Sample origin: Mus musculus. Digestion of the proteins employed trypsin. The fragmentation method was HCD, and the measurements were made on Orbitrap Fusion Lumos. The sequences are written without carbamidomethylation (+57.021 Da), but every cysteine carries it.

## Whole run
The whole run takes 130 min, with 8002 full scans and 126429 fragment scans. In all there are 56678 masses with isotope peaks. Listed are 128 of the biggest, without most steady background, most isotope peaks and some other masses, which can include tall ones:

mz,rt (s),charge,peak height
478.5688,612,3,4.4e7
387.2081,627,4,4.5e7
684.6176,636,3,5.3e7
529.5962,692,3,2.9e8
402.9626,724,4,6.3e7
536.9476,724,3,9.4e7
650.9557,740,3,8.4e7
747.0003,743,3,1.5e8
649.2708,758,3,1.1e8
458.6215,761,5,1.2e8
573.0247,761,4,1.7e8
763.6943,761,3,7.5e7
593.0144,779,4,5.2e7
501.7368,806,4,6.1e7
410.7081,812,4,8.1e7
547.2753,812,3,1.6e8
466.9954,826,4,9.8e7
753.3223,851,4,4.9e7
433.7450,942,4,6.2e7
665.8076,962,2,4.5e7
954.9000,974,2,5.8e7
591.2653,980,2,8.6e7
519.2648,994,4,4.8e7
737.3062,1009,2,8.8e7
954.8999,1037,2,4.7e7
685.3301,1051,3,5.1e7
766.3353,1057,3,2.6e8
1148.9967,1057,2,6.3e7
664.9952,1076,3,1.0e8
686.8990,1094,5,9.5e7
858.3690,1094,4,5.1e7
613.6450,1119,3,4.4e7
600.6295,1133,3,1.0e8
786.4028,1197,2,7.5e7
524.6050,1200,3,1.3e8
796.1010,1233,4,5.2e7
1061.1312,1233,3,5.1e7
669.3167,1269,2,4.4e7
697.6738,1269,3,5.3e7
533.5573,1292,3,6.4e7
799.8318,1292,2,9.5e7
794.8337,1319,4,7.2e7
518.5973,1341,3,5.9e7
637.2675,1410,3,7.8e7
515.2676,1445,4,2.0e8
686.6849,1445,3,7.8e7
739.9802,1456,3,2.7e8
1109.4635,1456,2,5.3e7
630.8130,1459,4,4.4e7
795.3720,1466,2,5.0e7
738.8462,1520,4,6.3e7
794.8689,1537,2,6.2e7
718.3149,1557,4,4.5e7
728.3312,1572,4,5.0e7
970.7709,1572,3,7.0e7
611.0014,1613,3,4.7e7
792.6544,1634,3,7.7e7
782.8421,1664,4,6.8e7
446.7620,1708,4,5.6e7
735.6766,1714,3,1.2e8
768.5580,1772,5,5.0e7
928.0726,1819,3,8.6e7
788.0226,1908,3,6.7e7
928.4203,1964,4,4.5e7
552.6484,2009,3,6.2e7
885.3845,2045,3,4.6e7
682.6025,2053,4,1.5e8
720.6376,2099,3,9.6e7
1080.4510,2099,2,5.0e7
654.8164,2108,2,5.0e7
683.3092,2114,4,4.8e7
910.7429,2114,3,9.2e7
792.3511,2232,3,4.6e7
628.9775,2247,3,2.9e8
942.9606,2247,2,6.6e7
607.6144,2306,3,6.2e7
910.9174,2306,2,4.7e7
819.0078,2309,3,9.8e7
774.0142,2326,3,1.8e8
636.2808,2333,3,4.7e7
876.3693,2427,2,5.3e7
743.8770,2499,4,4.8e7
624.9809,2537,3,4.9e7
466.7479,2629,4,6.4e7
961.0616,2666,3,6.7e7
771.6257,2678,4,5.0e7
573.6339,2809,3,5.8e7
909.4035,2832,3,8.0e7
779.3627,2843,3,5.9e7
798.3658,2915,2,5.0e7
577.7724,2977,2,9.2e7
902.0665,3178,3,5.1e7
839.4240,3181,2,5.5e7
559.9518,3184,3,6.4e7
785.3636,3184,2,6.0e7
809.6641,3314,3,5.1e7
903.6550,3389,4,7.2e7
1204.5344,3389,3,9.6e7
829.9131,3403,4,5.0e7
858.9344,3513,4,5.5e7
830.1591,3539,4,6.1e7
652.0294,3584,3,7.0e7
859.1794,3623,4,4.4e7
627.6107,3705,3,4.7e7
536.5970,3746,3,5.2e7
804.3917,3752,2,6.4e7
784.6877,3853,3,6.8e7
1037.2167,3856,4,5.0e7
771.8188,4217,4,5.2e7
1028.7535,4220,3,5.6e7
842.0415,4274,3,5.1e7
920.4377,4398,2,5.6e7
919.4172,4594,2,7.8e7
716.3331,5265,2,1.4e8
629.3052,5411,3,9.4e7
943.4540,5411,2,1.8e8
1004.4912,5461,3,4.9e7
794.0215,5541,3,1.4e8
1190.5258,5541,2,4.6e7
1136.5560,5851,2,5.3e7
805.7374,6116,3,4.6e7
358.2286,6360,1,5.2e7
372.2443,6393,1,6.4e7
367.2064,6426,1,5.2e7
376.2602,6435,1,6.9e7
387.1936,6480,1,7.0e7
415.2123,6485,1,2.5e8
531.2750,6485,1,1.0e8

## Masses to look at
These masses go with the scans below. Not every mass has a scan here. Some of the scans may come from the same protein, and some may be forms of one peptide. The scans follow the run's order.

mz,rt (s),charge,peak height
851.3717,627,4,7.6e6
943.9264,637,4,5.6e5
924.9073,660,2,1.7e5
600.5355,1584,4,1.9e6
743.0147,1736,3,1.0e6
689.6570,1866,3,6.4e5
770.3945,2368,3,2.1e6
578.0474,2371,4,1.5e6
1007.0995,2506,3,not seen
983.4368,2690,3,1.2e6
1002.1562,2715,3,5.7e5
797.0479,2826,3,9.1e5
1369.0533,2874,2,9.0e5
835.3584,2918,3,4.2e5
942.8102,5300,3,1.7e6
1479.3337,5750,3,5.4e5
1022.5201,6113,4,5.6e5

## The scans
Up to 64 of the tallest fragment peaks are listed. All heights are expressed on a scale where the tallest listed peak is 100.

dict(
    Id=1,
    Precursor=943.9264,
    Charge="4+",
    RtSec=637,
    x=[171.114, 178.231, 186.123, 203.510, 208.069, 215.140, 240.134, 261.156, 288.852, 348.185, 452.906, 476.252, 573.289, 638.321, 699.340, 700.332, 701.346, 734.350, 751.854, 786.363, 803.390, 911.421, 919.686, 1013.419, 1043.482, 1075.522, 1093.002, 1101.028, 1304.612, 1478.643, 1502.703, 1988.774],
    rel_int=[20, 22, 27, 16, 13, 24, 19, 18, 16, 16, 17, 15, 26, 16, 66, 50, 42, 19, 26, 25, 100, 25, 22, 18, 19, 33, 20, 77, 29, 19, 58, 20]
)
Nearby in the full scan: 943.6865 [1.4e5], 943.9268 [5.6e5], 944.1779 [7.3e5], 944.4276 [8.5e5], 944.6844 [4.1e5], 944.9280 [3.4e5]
Labelled peaks: y2 +NK = 261.156; y3 +S = 348.185; y5 +AG = 476.252; y8 +PTE = 803.390; y11 +SGK = 1075.522; y14 +GGD = 1304.612; y16 +PT = 1502.703; y16++ = 751.854; y24++ = 1101.028; y24+++ = 734.350; b5 = 573.289; b6 +Q = 701.346; y8-NH3 = 786.363; y23-H2O++ = 1043.482; a2 = 215.140; int. GK = 186.123
Possible sequences:
1) LEKSDQSSTEDS(ph)GKPTGGNSGKPTGGDSGKPTEAGSNK (speculative, 30%)
2) LEKSDQSS(ph)TEDSGKPTGGNSGKPTGGDSGKPTEAGSNK (speculative, 25%)
3) LEKSDQS(ph)STEDSGKPTGGNSGKPTGGDSGKPTEAGSNK (speculative, 15%)
4) LEKSDQSST(ph)EDSGKPTGGNSGKPTGGDSGKPTEAGSNK (speculative, 15%)
Source protein: Trans-Golgi network integral membrane protein 1 (Tgoln1, Q62313)

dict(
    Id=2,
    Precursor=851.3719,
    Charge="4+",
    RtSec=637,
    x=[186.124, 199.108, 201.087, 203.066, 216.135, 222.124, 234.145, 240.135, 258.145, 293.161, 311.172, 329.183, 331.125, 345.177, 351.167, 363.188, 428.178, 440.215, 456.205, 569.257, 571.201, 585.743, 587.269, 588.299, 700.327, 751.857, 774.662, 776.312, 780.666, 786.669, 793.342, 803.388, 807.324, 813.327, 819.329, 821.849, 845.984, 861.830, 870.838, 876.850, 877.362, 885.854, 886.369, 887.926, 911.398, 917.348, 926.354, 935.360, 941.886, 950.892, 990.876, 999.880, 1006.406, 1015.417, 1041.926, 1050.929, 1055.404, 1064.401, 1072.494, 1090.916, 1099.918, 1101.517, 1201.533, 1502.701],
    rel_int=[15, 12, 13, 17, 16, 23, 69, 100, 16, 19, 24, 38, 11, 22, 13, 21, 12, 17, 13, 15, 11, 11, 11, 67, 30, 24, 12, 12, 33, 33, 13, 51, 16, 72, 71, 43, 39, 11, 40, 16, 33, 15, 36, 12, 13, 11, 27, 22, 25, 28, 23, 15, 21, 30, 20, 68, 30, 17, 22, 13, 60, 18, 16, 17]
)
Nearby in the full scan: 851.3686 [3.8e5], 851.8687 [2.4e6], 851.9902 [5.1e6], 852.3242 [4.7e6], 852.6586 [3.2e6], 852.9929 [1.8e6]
Labelled peaks: y8 = 803.388; y9+++ +K = 311.172; y16 = 1502.701; y16++ = 751.857; y19++ +SGK = 887.926; b2 +SD = 203.066; b3 +Q = 331.125; b19++ = 950.892; y6-H2O = 587.269; b19-H2O++ = 941.886; b20-NH3++ = 990.876
Possible sequences:
1) SDQS(ph)STEDSGKPTGGNSGKPTGGDSGKPTEAGSNK (speculative, 15%)
2) SDQSS(ph)TEDSGKPTGGNSGKPTGGDSGKPTEAGSNK (speculative, 15%)
3) SDQSSTEDS(ph)GKPTGGNSGKPTGGDSGKPTEAGSNK (speculative, 10%)
4) SDQSST(ph)EDSGKPTGGNSGKPTGGDSGKPTEAGSNK (speculative, 5%)
Source protein: Trans-Golgi network integral membrane protein 1 (Tgoln1, Q62313), if the peptide is right

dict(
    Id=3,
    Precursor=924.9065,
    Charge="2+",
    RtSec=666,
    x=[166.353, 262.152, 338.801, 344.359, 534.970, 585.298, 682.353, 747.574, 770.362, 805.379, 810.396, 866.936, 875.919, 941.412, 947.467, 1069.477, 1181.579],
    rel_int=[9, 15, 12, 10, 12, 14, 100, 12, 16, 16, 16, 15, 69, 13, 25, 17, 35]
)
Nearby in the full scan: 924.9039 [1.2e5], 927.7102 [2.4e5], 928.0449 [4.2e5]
Labelled peaks: y2 +SR = 262.152; y5 +PPE = 585.298; y6 +P = 682.353; y7 +Q = 810.396; y8 +H = 947.467; y10 +PH = 1181.579; y14++ = 770.362; b10-H3PO4 = 941.412; b11-H3PO4 = 1069.477; precursor-H3PO4++ = 875.919
Possible sequences:
1) AAS(ph)SEAAPHHQPPPESR (fair, 80%)
2) AASS(ph)EAAPHHQPPPESR (speculative, 10%)
Source protein: Striated muscle-specific serine/threonine-protein kinase (Speg, Q62407)

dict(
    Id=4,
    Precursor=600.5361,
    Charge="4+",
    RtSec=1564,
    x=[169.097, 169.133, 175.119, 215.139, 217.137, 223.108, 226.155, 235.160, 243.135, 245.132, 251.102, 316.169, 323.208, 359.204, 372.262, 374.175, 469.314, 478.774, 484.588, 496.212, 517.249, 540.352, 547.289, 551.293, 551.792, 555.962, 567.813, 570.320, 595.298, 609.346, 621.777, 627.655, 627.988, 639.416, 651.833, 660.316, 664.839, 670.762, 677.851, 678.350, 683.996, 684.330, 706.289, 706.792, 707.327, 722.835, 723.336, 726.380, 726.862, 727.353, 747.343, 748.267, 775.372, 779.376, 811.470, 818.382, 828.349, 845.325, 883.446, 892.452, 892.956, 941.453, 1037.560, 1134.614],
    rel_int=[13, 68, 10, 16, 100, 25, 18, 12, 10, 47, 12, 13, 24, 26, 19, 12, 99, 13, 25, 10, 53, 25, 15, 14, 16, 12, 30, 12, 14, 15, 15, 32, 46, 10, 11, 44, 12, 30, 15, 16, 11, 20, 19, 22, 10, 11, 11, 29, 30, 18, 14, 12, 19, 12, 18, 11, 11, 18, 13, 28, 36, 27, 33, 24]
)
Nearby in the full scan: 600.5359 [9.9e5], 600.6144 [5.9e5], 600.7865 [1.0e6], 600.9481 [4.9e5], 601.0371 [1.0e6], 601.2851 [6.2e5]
Labelled peaks: none
Possible sequences: unknown

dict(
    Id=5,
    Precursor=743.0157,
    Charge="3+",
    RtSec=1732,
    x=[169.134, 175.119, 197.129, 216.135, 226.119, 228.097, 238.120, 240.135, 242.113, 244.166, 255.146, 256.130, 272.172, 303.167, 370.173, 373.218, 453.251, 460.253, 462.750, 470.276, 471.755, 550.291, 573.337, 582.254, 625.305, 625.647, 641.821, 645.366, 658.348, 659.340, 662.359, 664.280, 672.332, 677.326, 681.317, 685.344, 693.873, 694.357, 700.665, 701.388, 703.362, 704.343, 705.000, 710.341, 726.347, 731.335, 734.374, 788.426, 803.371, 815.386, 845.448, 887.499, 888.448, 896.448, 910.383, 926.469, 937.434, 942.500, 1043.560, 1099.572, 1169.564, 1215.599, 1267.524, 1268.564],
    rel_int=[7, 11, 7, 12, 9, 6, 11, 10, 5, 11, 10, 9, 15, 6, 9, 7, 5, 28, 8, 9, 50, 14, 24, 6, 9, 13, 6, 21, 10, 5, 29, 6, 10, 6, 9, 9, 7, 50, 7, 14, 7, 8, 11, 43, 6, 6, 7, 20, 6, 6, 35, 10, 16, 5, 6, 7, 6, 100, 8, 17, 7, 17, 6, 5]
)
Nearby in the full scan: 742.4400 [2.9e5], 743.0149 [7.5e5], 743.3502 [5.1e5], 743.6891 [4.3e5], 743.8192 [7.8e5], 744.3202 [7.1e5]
Labelled peaks: y1 +R = 175.119; y2 +P = 272.172; y3 +T = 373.218; y4 +S = 460.253; y5 +L = 573.337; y6 +Q = 701.388; y7 +S = 788.426; y8 +G = 845.448; y9 +P = 942.500; y9++ = 471.755; y10 +T = 1043.560; y12 +N(deam)G = 1215.599; b2 +SK = 216.135; b3 +S = 303.167; b7 = 659.340; y2-NH3 = 255.146; y9-H2O++ = 462.750; b5-H2O = 453.251; b9-H3PO4 = 815.386; b13-H2O = 1267.524; int. SPA-H2O = 238.120; int. PGS = 242.113; int. SPA = 256.130; int. PGSQ = 370.173
Possible sequences:
1) SKSPASTS(ph)SVN(deam)GTPGSQLSTPR (good, 90%)
Source protein: Serine/threonine-protein kinase DCLK1 (Dclk1, Q9JLM8)

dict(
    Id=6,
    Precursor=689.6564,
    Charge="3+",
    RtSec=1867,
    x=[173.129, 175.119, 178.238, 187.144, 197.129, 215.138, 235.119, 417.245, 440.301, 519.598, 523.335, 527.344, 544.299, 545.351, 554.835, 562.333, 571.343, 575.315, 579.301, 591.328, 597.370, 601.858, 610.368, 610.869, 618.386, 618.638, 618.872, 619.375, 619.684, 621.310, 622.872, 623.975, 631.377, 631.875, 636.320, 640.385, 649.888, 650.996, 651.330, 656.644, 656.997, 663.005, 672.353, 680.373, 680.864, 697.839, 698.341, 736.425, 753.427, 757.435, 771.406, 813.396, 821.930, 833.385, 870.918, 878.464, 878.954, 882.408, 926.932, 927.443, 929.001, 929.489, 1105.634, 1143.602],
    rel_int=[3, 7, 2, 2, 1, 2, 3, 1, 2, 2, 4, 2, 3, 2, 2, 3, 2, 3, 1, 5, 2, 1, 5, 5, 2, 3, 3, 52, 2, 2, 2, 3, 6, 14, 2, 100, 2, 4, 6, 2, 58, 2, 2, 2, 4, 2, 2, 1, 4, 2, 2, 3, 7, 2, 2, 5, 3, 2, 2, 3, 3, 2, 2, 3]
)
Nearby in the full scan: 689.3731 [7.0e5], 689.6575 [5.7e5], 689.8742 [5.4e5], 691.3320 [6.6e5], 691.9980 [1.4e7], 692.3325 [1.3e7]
Labelled peaks: y1 +R = 175.119; y5 = 575.315; y9++ = 544.299; b2 +VP = 197.129; b6 = 698.341; y11-H3PO4++ = 636.320; b12-H3PO4++ = 697.839; precursor-H3PO4+++ = 656.997
Possible sequences:
1) VPTDREDS(ph)QRIDELSAR (good, 90%)
Source protein: Semaphorin-4D (Sema4d, O09126)

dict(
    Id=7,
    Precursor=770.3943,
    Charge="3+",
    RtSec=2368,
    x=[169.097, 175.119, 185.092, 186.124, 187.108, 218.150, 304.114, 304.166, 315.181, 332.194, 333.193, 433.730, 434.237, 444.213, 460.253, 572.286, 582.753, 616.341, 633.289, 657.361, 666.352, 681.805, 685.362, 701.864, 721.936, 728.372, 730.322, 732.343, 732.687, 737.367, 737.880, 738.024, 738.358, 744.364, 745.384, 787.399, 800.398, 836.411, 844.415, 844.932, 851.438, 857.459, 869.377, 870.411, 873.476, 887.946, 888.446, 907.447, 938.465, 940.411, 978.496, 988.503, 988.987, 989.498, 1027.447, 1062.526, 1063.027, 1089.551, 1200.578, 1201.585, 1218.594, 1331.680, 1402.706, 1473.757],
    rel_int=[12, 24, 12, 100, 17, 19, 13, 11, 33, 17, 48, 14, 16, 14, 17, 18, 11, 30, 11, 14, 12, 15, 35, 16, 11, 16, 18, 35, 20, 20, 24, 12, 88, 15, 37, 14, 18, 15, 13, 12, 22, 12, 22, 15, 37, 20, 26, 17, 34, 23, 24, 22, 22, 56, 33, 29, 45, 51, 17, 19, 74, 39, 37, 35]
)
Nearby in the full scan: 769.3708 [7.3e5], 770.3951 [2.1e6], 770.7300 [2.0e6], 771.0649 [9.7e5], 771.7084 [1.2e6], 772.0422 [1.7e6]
Labelled peaks: y2 +AK = 218.150; y3 +N = 332.194; y4 +Q = 460.253; y6 +GV = 616.341; y7 +E = 745.384; y8 +K = 873.476; y9 +D = 988.503; y10 +T = 1089.551; y11 +E = 1218.594; y12 +I = 1331.680; y12++ = 666.352; y13 +A = 1402.706; y13++ = 701.864; y14 +A = 1473.757; y14++ = 737.367; y16++ +DV = 844.415; y17++ +S = 887.946; y18++ +T = 938.465; y19++ +T = 988.987; y20++ +F = 1062.526; b2 +GK = 186.124; b3 +F = 333.193; b4 +T = 434.237; b8 = 836.411; b9 +A = 907.447; b10 +A = 978.496; b19++ = 989.498; y11-H2O = 1200.578; y11-NH3 = 1201.585; y14-H2O++ = 728.372; b2-NH3 = 169.097; b3-H2O = 315.181; int. TSD = 304.114; y17++ isotope = 888.446; y20++ isotope = 1063.027
Possible sequences:
1) GKFTTSDVAAIETDKEGVQNAK (firm, 99%)
Source protein: Hexokinase-1 (Hk1, P17710)

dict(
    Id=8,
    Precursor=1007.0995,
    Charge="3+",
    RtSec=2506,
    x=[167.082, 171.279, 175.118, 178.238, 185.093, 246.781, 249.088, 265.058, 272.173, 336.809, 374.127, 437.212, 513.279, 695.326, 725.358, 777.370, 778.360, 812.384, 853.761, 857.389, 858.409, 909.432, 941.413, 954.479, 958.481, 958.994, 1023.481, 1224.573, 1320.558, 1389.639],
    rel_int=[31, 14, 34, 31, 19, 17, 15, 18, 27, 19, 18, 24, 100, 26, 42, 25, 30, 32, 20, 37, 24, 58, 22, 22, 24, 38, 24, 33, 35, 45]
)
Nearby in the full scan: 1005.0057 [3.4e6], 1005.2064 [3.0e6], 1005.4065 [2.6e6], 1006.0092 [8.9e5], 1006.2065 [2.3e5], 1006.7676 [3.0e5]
Labelled peaks: y1 +R = 175.118; y2 +P = 272.173; y5 +GPS = 513.279; y7 +PD = 725.358; y8 +S = 812.384; b8 = 857.389; y14-H3PO4 = 1389.639; y14-H3PO4++ = 695.326; b10-H3PO4 = 1023.481; int. PS-H2O = 167.082; int. PS = 185.093; int. PS(ph) = 265.058
Possible sequences:
1) TPSKDQEAPS(ph)PEALPS(ph)PGQESPDGPSPR with an M+1 precursor (fair, 75%)
2) TPSKDQEAPS(ph)PEALPSPGQES(ph)PDGPSPR with an M+1 precursor (speculative, 10%)
Source protein: Striated muscle-specific serine/threonine-protein kinase (Speg, Q62407)

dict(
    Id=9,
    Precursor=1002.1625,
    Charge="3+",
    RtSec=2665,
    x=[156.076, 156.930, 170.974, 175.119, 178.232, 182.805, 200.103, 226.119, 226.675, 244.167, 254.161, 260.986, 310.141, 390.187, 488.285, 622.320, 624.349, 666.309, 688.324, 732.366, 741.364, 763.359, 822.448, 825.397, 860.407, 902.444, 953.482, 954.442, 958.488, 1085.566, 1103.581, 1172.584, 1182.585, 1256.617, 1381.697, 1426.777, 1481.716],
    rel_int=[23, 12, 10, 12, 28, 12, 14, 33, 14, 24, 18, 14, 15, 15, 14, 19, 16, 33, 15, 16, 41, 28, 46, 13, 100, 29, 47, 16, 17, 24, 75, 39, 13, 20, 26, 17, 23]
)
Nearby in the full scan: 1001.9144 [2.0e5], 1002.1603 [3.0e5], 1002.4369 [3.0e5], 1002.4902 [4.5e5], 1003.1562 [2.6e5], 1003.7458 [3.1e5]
Labelled peaks: y1 +H = 156.076; y6 = 666.309; y7 +P = 763.359; y8 +P = 860.407; y11 +PSK = 1172.584; y14 +PPD = 1481.716; y14++ = 741.364; y17++ +PPQ = 902.444; b2 +RP = 254.161; b6 = 624.349; b8 +PT = 822.448; y14-H2O++ = 732.366; b11-H3PO4 = 1103.581; int. PQ = 226.119; int. PPD = 310.141; int. PPDPSK = 622.320
Possible sequences:
1) RPTTPAPTPTT(ph)PPQPPDPSKPPPGPMQH (fair, 75%)
2) RPTTPAPTPT(ph)TPPQPPDPSKPPPGPMQH (speculative, 15%)
Source protein: a variant or close relative of E3 ubiquitin-protein ligase PPP1R11 (Ppp1r11, Q8K1L5)

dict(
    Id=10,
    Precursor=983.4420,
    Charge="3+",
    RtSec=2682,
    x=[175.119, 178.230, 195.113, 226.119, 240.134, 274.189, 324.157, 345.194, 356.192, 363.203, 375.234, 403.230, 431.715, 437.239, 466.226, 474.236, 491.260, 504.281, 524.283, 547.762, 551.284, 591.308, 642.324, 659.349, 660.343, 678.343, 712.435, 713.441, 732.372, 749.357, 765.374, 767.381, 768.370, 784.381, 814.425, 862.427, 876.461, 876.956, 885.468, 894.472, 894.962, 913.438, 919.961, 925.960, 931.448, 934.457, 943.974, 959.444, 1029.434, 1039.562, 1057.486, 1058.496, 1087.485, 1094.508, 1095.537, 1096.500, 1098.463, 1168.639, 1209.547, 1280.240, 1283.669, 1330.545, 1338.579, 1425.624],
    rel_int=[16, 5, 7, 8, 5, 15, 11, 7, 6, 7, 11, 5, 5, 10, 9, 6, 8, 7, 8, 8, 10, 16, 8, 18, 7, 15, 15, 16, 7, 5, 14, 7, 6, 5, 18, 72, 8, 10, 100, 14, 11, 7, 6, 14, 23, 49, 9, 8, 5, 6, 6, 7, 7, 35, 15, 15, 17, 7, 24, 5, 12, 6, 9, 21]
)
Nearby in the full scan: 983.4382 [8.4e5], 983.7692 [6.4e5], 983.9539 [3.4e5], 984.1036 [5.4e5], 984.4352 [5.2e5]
Labelled peaks: y1 +R = 175.119; y2 +V = 274.189; y3 +T = 375.234; y4 +E = 504.281; y5 +S = 591.308; y6 +S = 678.343; y7 +S = 765.374; y8 +P = 862.427; y8++ = 431.715; y9 +S(ph) = 1029.434; b3 +YKA = 363.203; b4 +Q = 491.260; b6 +PA = 659.349; y6-H2O = 660.343; y9-H3PO4 = 931.448; y9-H3PO4++ = 466.226; y10-H3PO4 = 1094.508; y10-H3PO4++ = 547.762; y11-H3PO4 = 1209.547; y12-H3PO4 = 1338.579; y13-H3PO4 = 1425.624; y20-H3PO4++ = 1096.500; b3-H2O = 345.194; b4-NH3 = 474.236; b6-NH3 = 642.324; int. PP = 195.113; int. QP = 226.119; int. PPE = 324.157; int. PPEL = 437.239; int. PPELN = 551.284
Possible sequences:
1) YKAQPAPPELNSESEDYS(ph)PSSSETVR (good, 90%)
Source protein: Serine/threonine-protein kinase DCLK1 (Dclk1, Q9JLM8)

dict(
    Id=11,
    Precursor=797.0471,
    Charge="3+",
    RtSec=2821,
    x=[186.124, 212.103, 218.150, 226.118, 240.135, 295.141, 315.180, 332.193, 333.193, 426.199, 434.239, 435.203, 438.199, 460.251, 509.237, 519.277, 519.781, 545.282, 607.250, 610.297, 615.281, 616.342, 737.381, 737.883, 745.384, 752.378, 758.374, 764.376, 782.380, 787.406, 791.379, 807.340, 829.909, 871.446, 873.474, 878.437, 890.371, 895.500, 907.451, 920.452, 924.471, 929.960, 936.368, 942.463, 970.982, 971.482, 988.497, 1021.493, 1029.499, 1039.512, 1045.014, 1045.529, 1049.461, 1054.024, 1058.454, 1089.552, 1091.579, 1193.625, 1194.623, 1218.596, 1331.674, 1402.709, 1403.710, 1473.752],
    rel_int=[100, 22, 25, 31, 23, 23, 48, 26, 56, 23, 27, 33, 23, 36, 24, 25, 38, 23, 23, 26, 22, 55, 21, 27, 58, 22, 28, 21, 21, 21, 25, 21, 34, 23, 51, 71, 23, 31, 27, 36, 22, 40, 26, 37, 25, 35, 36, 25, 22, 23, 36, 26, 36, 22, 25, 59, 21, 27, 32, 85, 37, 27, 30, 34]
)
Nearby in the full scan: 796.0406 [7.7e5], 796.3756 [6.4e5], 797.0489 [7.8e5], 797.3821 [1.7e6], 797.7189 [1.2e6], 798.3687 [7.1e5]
Against scan 7, the neutral mass is about 79.96 Da heavier. Recurring here: scan 7's y8, y9, y10, y11, y12, y13, y14 and y14++. Shifted by that mass: scan 7's b10 to 1058.454.
Labelled peaks: y2 +AK = 218.150; y3 +N = 332.193; y4 +Q = 460.251; y6 +GV = 616.342; y7 +E = 745.384; y8 +K = 873.474; y9 +D = 988.497; y10 +T = 1089.552; y10++ = 545.282; y11 +E = 1218.596; y12 +I = 1331.674; y13 +A = 1402.709; y14 +A = 1473.752; y14++ = 737.381; b2 +GK = 186.124; b3 +F = 333.193; b4 +T = 434.239; b10 = 1058.454; y9-NH3 = 971.482; b3-H2O = 315.180; precursor-NH3+++ = 791.379; y14++ isotope = 737.883; y13 isotope = 1403.710
Possible sequences:
1) GKFTTS(ph)DVAAIETDKEGVQNAK (fair, 65%)
2) GKFTT(ph)SDVAAIETDKEGVQNAK (speculative, 30%)
Source protein: Hexokinase-1 (Hk1, P17710)

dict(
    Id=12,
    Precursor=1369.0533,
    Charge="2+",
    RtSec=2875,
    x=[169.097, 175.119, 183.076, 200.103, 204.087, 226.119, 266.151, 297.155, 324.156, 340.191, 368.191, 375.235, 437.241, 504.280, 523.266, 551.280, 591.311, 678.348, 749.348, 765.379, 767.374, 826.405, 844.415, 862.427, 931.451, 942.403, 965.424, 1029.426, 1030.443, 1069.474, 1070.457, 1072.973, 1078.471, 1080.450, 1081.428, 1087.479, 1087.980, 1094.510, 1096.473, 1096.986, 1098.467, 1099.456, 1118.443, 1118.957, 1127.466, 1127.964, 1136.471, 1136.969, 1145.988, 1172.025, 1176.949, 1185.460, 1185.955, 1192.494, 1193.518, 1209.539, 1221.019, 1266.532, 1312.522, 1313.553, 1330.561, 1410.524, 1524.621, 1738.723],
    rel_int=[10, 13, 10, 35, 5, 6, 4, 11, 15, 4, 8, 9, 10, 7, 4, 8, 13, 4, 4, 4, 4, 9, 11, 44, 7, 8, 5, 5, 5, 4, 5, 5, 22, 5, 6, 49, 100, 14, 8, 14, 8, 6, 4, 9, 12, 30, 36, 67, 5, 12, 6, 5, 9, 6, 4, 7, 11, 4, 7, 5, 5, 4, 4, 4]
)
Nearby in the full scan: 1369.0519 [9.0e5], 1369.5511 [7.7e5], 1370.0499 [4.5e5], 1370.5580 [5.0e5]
Compared with scan 10, this peptide measures about 211.21 Da lighter. Recurring here: that scan's y1, y3, y4, y5, y6, y7, y8 and y9.
Labelled peaks: y1 +R = 175.119; y3 +TV = 375.235; y4 +E = 504.280; y5 +S = 591.311; y6 +S = 678.348; y7 +S = 765.379; y8 +P = 862.427; y9 +S(ph) = 1029.426; y10 +Y = 1192.494; y20++ = 1185.460; b2 +AQ = 200.103; b3 +P = 297.155; b4 +A = 368.191; y8-H2O = 844.415; y9-H3PO4 = 931.451; y10-H3PO4 = 1094.510; y11-H3PO4 = 1209.539; y20-H3PO4++ = 1136.471; y20-NH3++ = 1176.949; b2-NH3 = 183.076; int. PAP = 266.151; int. PPE = 324.156; int. PPEL = 437.241; int. PPELN = 551.280; y20-H3PO4++ isotope = 1136.969; y20++ isotope = 1185.955
Possible sequences:
1) AQPAPPELNSES(ph)EDYS(ph)PSSSETVR (tentative, 50%)
2) AQPAPPELNS(ph)ESEDYS(ph)PSSSETVR (tentative, 45%)
Source protein: Serine/threonine-protein kinase DCLK1 (Dclk1, Q9JLM8)

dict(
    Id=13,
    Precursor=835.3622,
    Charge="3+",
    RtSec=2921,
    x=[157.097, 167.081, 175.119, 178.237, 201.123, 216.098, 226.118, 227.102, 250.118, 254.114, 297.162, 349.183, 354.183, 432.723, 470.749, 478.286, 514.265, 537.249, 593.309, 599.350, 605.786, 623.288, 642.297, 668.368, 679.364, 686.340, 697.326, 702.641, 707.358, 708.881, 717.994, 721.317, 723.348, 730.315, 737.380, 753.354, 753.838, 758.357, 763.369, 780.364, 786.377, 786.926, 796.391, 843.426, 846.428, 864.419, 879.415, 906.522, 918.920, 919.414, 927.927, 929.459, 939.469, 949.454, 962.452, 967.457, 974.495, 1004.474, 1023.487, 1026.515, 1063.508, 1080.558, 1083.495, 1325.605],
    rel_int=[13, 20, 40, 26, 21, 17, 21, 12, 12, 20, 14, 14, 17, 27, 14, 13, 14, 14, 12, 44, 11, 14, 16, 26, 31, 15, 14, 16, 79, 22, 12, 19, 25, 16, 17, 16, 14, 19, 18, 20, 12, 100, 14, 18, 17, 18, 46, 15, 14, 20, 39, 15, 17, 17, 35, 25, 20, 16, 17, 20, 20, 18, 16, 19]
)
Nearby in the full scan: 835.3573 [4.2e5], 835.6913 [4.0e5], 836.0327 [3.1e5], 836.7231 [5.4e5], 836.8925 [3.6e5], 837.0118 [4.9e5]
Labelled peaks: y1 +R = 175.119; y3 +FR = 478.286; y4 +D = 593.309; y4++ = 297.162; y7 +GVD = 864.419; y7++ = 432.723; y10++ +HED = 623.288; y12++ +SL = 723.348; y13++ +N = 780.364; y15++ +PT = 879.415; b2 +LS = 201.123; y7-H2O = 846.428; y17-H3PO4++ = 962.452
Possible sequences:
1) LSTT(ph)PS(ph)PTNSLHEDGVDDFRR (fair, 70%)
2) LST(ph)TPS(ph)PTNSLHEDGVDDFRR (speculative, 10%)
3) LS(ph)TTPS(ph)PTNSLHEDGVDDFRR (speculative, 5%)
Source protein: TOX high mobility group box family member 4 (Tox4, Q8BU11)

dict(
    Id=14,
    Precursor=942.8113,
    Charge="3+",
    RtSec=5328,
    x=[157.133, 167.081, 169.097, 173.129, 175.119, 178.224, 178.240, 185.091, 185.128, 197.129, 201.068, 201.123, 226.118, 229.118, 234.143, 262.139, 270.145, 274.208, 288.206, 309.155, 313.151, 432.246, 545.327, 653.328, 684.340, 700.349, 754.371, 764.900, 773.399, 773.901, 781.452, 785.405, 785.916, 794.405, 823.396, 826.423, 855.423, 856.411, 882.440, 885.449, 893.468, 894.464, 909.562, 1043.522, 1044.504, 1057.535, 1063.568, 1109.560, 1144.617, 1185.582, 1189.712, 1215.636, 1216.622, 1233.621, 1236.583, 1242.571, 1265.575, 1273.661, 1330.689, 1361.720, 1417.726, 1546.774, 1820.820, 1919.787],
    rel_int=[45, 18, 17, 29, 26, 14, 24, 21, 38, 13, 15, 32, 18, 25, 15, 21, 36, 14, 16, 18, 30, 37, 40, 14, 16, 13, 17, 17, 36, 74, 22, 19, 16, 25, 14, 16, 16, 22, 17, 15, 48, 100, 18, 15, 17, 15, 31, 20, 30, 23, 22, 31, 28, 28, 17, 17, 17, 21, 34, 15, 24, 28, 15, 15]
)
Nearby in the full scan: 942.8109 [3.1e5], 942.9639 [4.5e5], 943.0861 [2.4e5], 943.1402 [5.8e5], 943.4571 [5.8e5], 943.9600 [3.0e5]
Labelled peaks: y2 +SK = 234.143; y7 = 754.371; y8 +T = 855.423; b2 +AL = 185.128; b8 = 909.562; y23-H3PO4++ = 1215.636; a2 = 157.133
Possible sequences:
1) ALLDVLQRPLS(ph)PGNSESLTATANYSK with an M+1 precursor (tentative, 40%)
2) ALLDVLQRPLSPGNSES(ph)LTATANYSK with an M+1 precursor (speculative, 15%)
Source protein: Kalirin (Kalrn, A2CG49), if the peptide is right

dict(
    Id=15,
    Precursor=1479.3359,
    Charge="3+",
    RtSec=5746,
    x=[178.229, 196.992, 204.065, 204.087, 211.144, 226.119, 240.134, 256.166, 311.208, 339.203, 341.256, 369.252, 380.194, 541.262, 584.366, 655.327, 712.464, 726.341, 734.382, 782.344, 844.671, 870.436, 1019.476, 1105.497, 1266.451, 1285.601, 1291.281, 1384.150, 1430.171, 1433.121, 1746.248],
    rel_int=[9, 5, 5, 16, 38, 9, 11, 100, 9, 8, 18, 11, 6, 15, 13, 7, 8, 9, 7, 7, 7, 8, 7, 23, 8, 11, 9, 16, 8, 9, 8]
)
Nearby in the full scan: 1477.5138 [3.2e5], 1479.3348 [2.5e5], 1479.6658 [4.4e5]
Labelled peaks: y5 = 584.366; y6 +K = 712.464; b3 +AAL = 256.166; b4 +I = 369.252; a4 = 341.256; int. PAG = 226.119; int. IPAG = 339.203; int. PAGLSD = 541.262
Possible sequences:
1) AALIPAGLSDGQFYS(ph)PPESEAGSEEEAEEKQES(ph)EKPLLEL with an M+1 precursor (speculative, 10%)
2) AALIPAGLSDGQFYS(ph)PPESEAGS(ph)EEEAEEKQESEKPLLEL with an M+1 precursor (speculative, 10%)
3) AALIPAGLSDGQFYS(ph)PPES(ph)EAGSEEEAEEKQESEKPLLEL with an M+1 precursor (speculative, 10%)
4) AALIPAGLS(ph)DGQFYS(ph)PPESEAGSEEEAEEKQESEKPLLEL with an M+1 precursor (speculative, 10%)
Source protein: STARD3 N-terminal-like protein (Stard3nl, Q9DCI3), if the peptide is right

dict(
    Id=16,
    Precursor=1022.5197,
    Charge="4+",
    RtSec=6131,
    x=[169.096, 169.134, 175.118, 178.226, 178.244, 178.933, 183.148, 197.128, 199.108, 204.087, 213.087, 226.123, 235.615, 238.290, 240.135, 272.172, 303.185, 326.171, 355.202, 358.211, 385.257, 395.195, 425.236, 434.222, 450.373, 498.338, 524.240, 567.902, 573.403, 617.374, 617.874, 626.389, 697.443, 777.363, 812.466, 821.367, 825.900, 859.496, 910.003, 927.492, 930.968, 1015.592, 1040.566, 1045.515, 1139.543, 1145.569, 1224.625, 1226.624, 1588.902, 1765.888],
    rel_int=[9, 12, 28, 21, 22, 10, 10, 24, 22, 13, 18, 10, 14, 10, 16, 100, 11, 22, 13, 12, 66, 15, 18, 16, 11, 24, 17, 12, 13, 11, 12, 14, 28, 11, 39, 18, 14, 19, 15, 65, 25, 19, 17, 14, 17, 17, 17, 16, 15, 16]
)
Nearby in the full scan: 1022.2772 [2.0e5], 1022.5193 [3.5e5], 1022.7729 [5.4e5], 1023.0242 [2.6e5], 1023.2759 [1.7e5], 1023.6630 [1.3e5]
Labelled peaks: y1 +R = 175.118; y2 +P = 272.172; y3 +L = 385.257; y4 +I = 498.338; y5 +Q = 626.389; y6 +A = 697.443; y7 +D = 812.466; y8 +D = 927.492; y9 +I = 1040.566; b4 = 355.202; b19++ = 1015.592; y11-H3PO4 = 1224.625; int. AP = 169.096; int. PV-CO = 169.134; int. PV = 197.128; int. TP = 199.108; int. PD = 213.087; int. LPD = 326.171; int. PFL = 358.211
Possible sequences:
1) SAPVLIHTSKPFLPDIVLTPLS(ph)DELS(ph)DIDDAQILPR with an M+1 precursor (speculative, 30%)
2) SAPVLIHTSKPFLPDIVLT(ph)PLSDELS(ph)DIDDAQILPR with an M+1 precursor (speculative, 20%)
3) SAPVLIHTS(ph)KPFLPDIVLTPLSDELS(ph)DIDDAQILPR with an M+1 precursor (speculative, 15%)
4) SAPVLIHT(ph)SKPFLPDIVLTPLSDELS(ph)DIDDAQILPR with an M+1 precursor (speculative, 5%)
Source protein: Garnl1 protein (Ralgapa1, B7ZNA3), if the peptide is right

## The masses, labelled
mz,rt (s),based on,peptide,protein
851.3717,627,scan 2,SDQS(ph)STEDSGKPTGGNSGKPTGGDSGKPTEAGSNK (only a guess),"Tgoln1, if the peptide is right"
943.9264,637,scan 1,LEKSDQSSTEDS(ph)GKPTGGNSGKPTGGDSGKPTEAGSNK (site uncertain),Tgoln1
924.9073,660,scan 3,AAS(ph)SEAAPHHQPPPESR (site uncertain),Speg
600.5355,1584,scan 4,unlabelled,-
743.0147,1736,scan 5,SKSPASTS(ph)SVN(deam)GTPGSQLSTPR,Dclk1
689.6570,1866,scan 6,VPTDREDS(ph)QRIDELSAR,Sema4d
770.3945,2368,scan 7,GKFTTSDVAAIETDKEGVQNAK,Hk1
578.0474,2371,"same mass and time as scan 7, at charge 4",GKFTTSDVAAIETDKEGVQNAK,Hk1
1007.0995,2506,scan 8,TPSKDQEAPS(ph)PEALPS(ph)PGQESPDGPSPR with an M+1 precursor (site uncertain),Speg
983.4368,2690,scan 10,YKAQPAPPELNSESEDYS(ph)PSSSETVR,Dclk1
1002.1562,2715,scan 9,RPTTPAPTPTT(ph)PPQPPDPSKPPPGPMQH (site uncertain),a variant or close relative of Ppp1r11
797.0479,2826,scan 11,GKFTTS(ph)DVAAIETDKEGVQNAK (site uncertain),Hk1
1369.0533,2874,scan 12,AQPAPPELNSES(ph)EDYS(ph)PSSSETVR (site uncertain),Dclk1
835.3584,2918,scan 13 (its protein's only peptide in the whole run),LSTT(ph)PS(ph)PTNSLHEDGVDDFRR (site uncertain),Tox4 (rests on one peptide)
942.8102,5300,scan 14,ALLDVLQRPLS(ph)PGNSESLTATANYSK with an M+1 precursor (only a guess),"Kalrn, if the peptide is right"
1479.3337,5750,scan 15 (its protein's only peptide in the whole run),AALIPAGLSDGQFYS(ph)PPESEAGSEEEAEEKQES(ph)EKPLLEL with an M+1 precursor (only a guess),"Stard3nl, if the peptide is right (rests on one peptide)"
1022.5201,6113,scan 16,SAPVLIHTSKPFLPDIVLTPLS(ph)DELS(ph)DIDDAQILPR with an M+1 precursor (only a guess),"Ralgapa1, if the peptide is right"

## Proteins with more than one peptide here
- Scans 3 and 8: 2 peptides of Striated muscle-specific serine/threonine-protein kinase (Speg, Q62407). These scans cover residues 1984-2011 and 2112-2128 of its 3262 residues.
- Scans 5, 10 and 12: 3 peptides of Serine/threonine-protein kinase DCLK1 (Dclk1, Q9JLM8). These scans cover residues 305-326 and 725-750 of its 756 residues.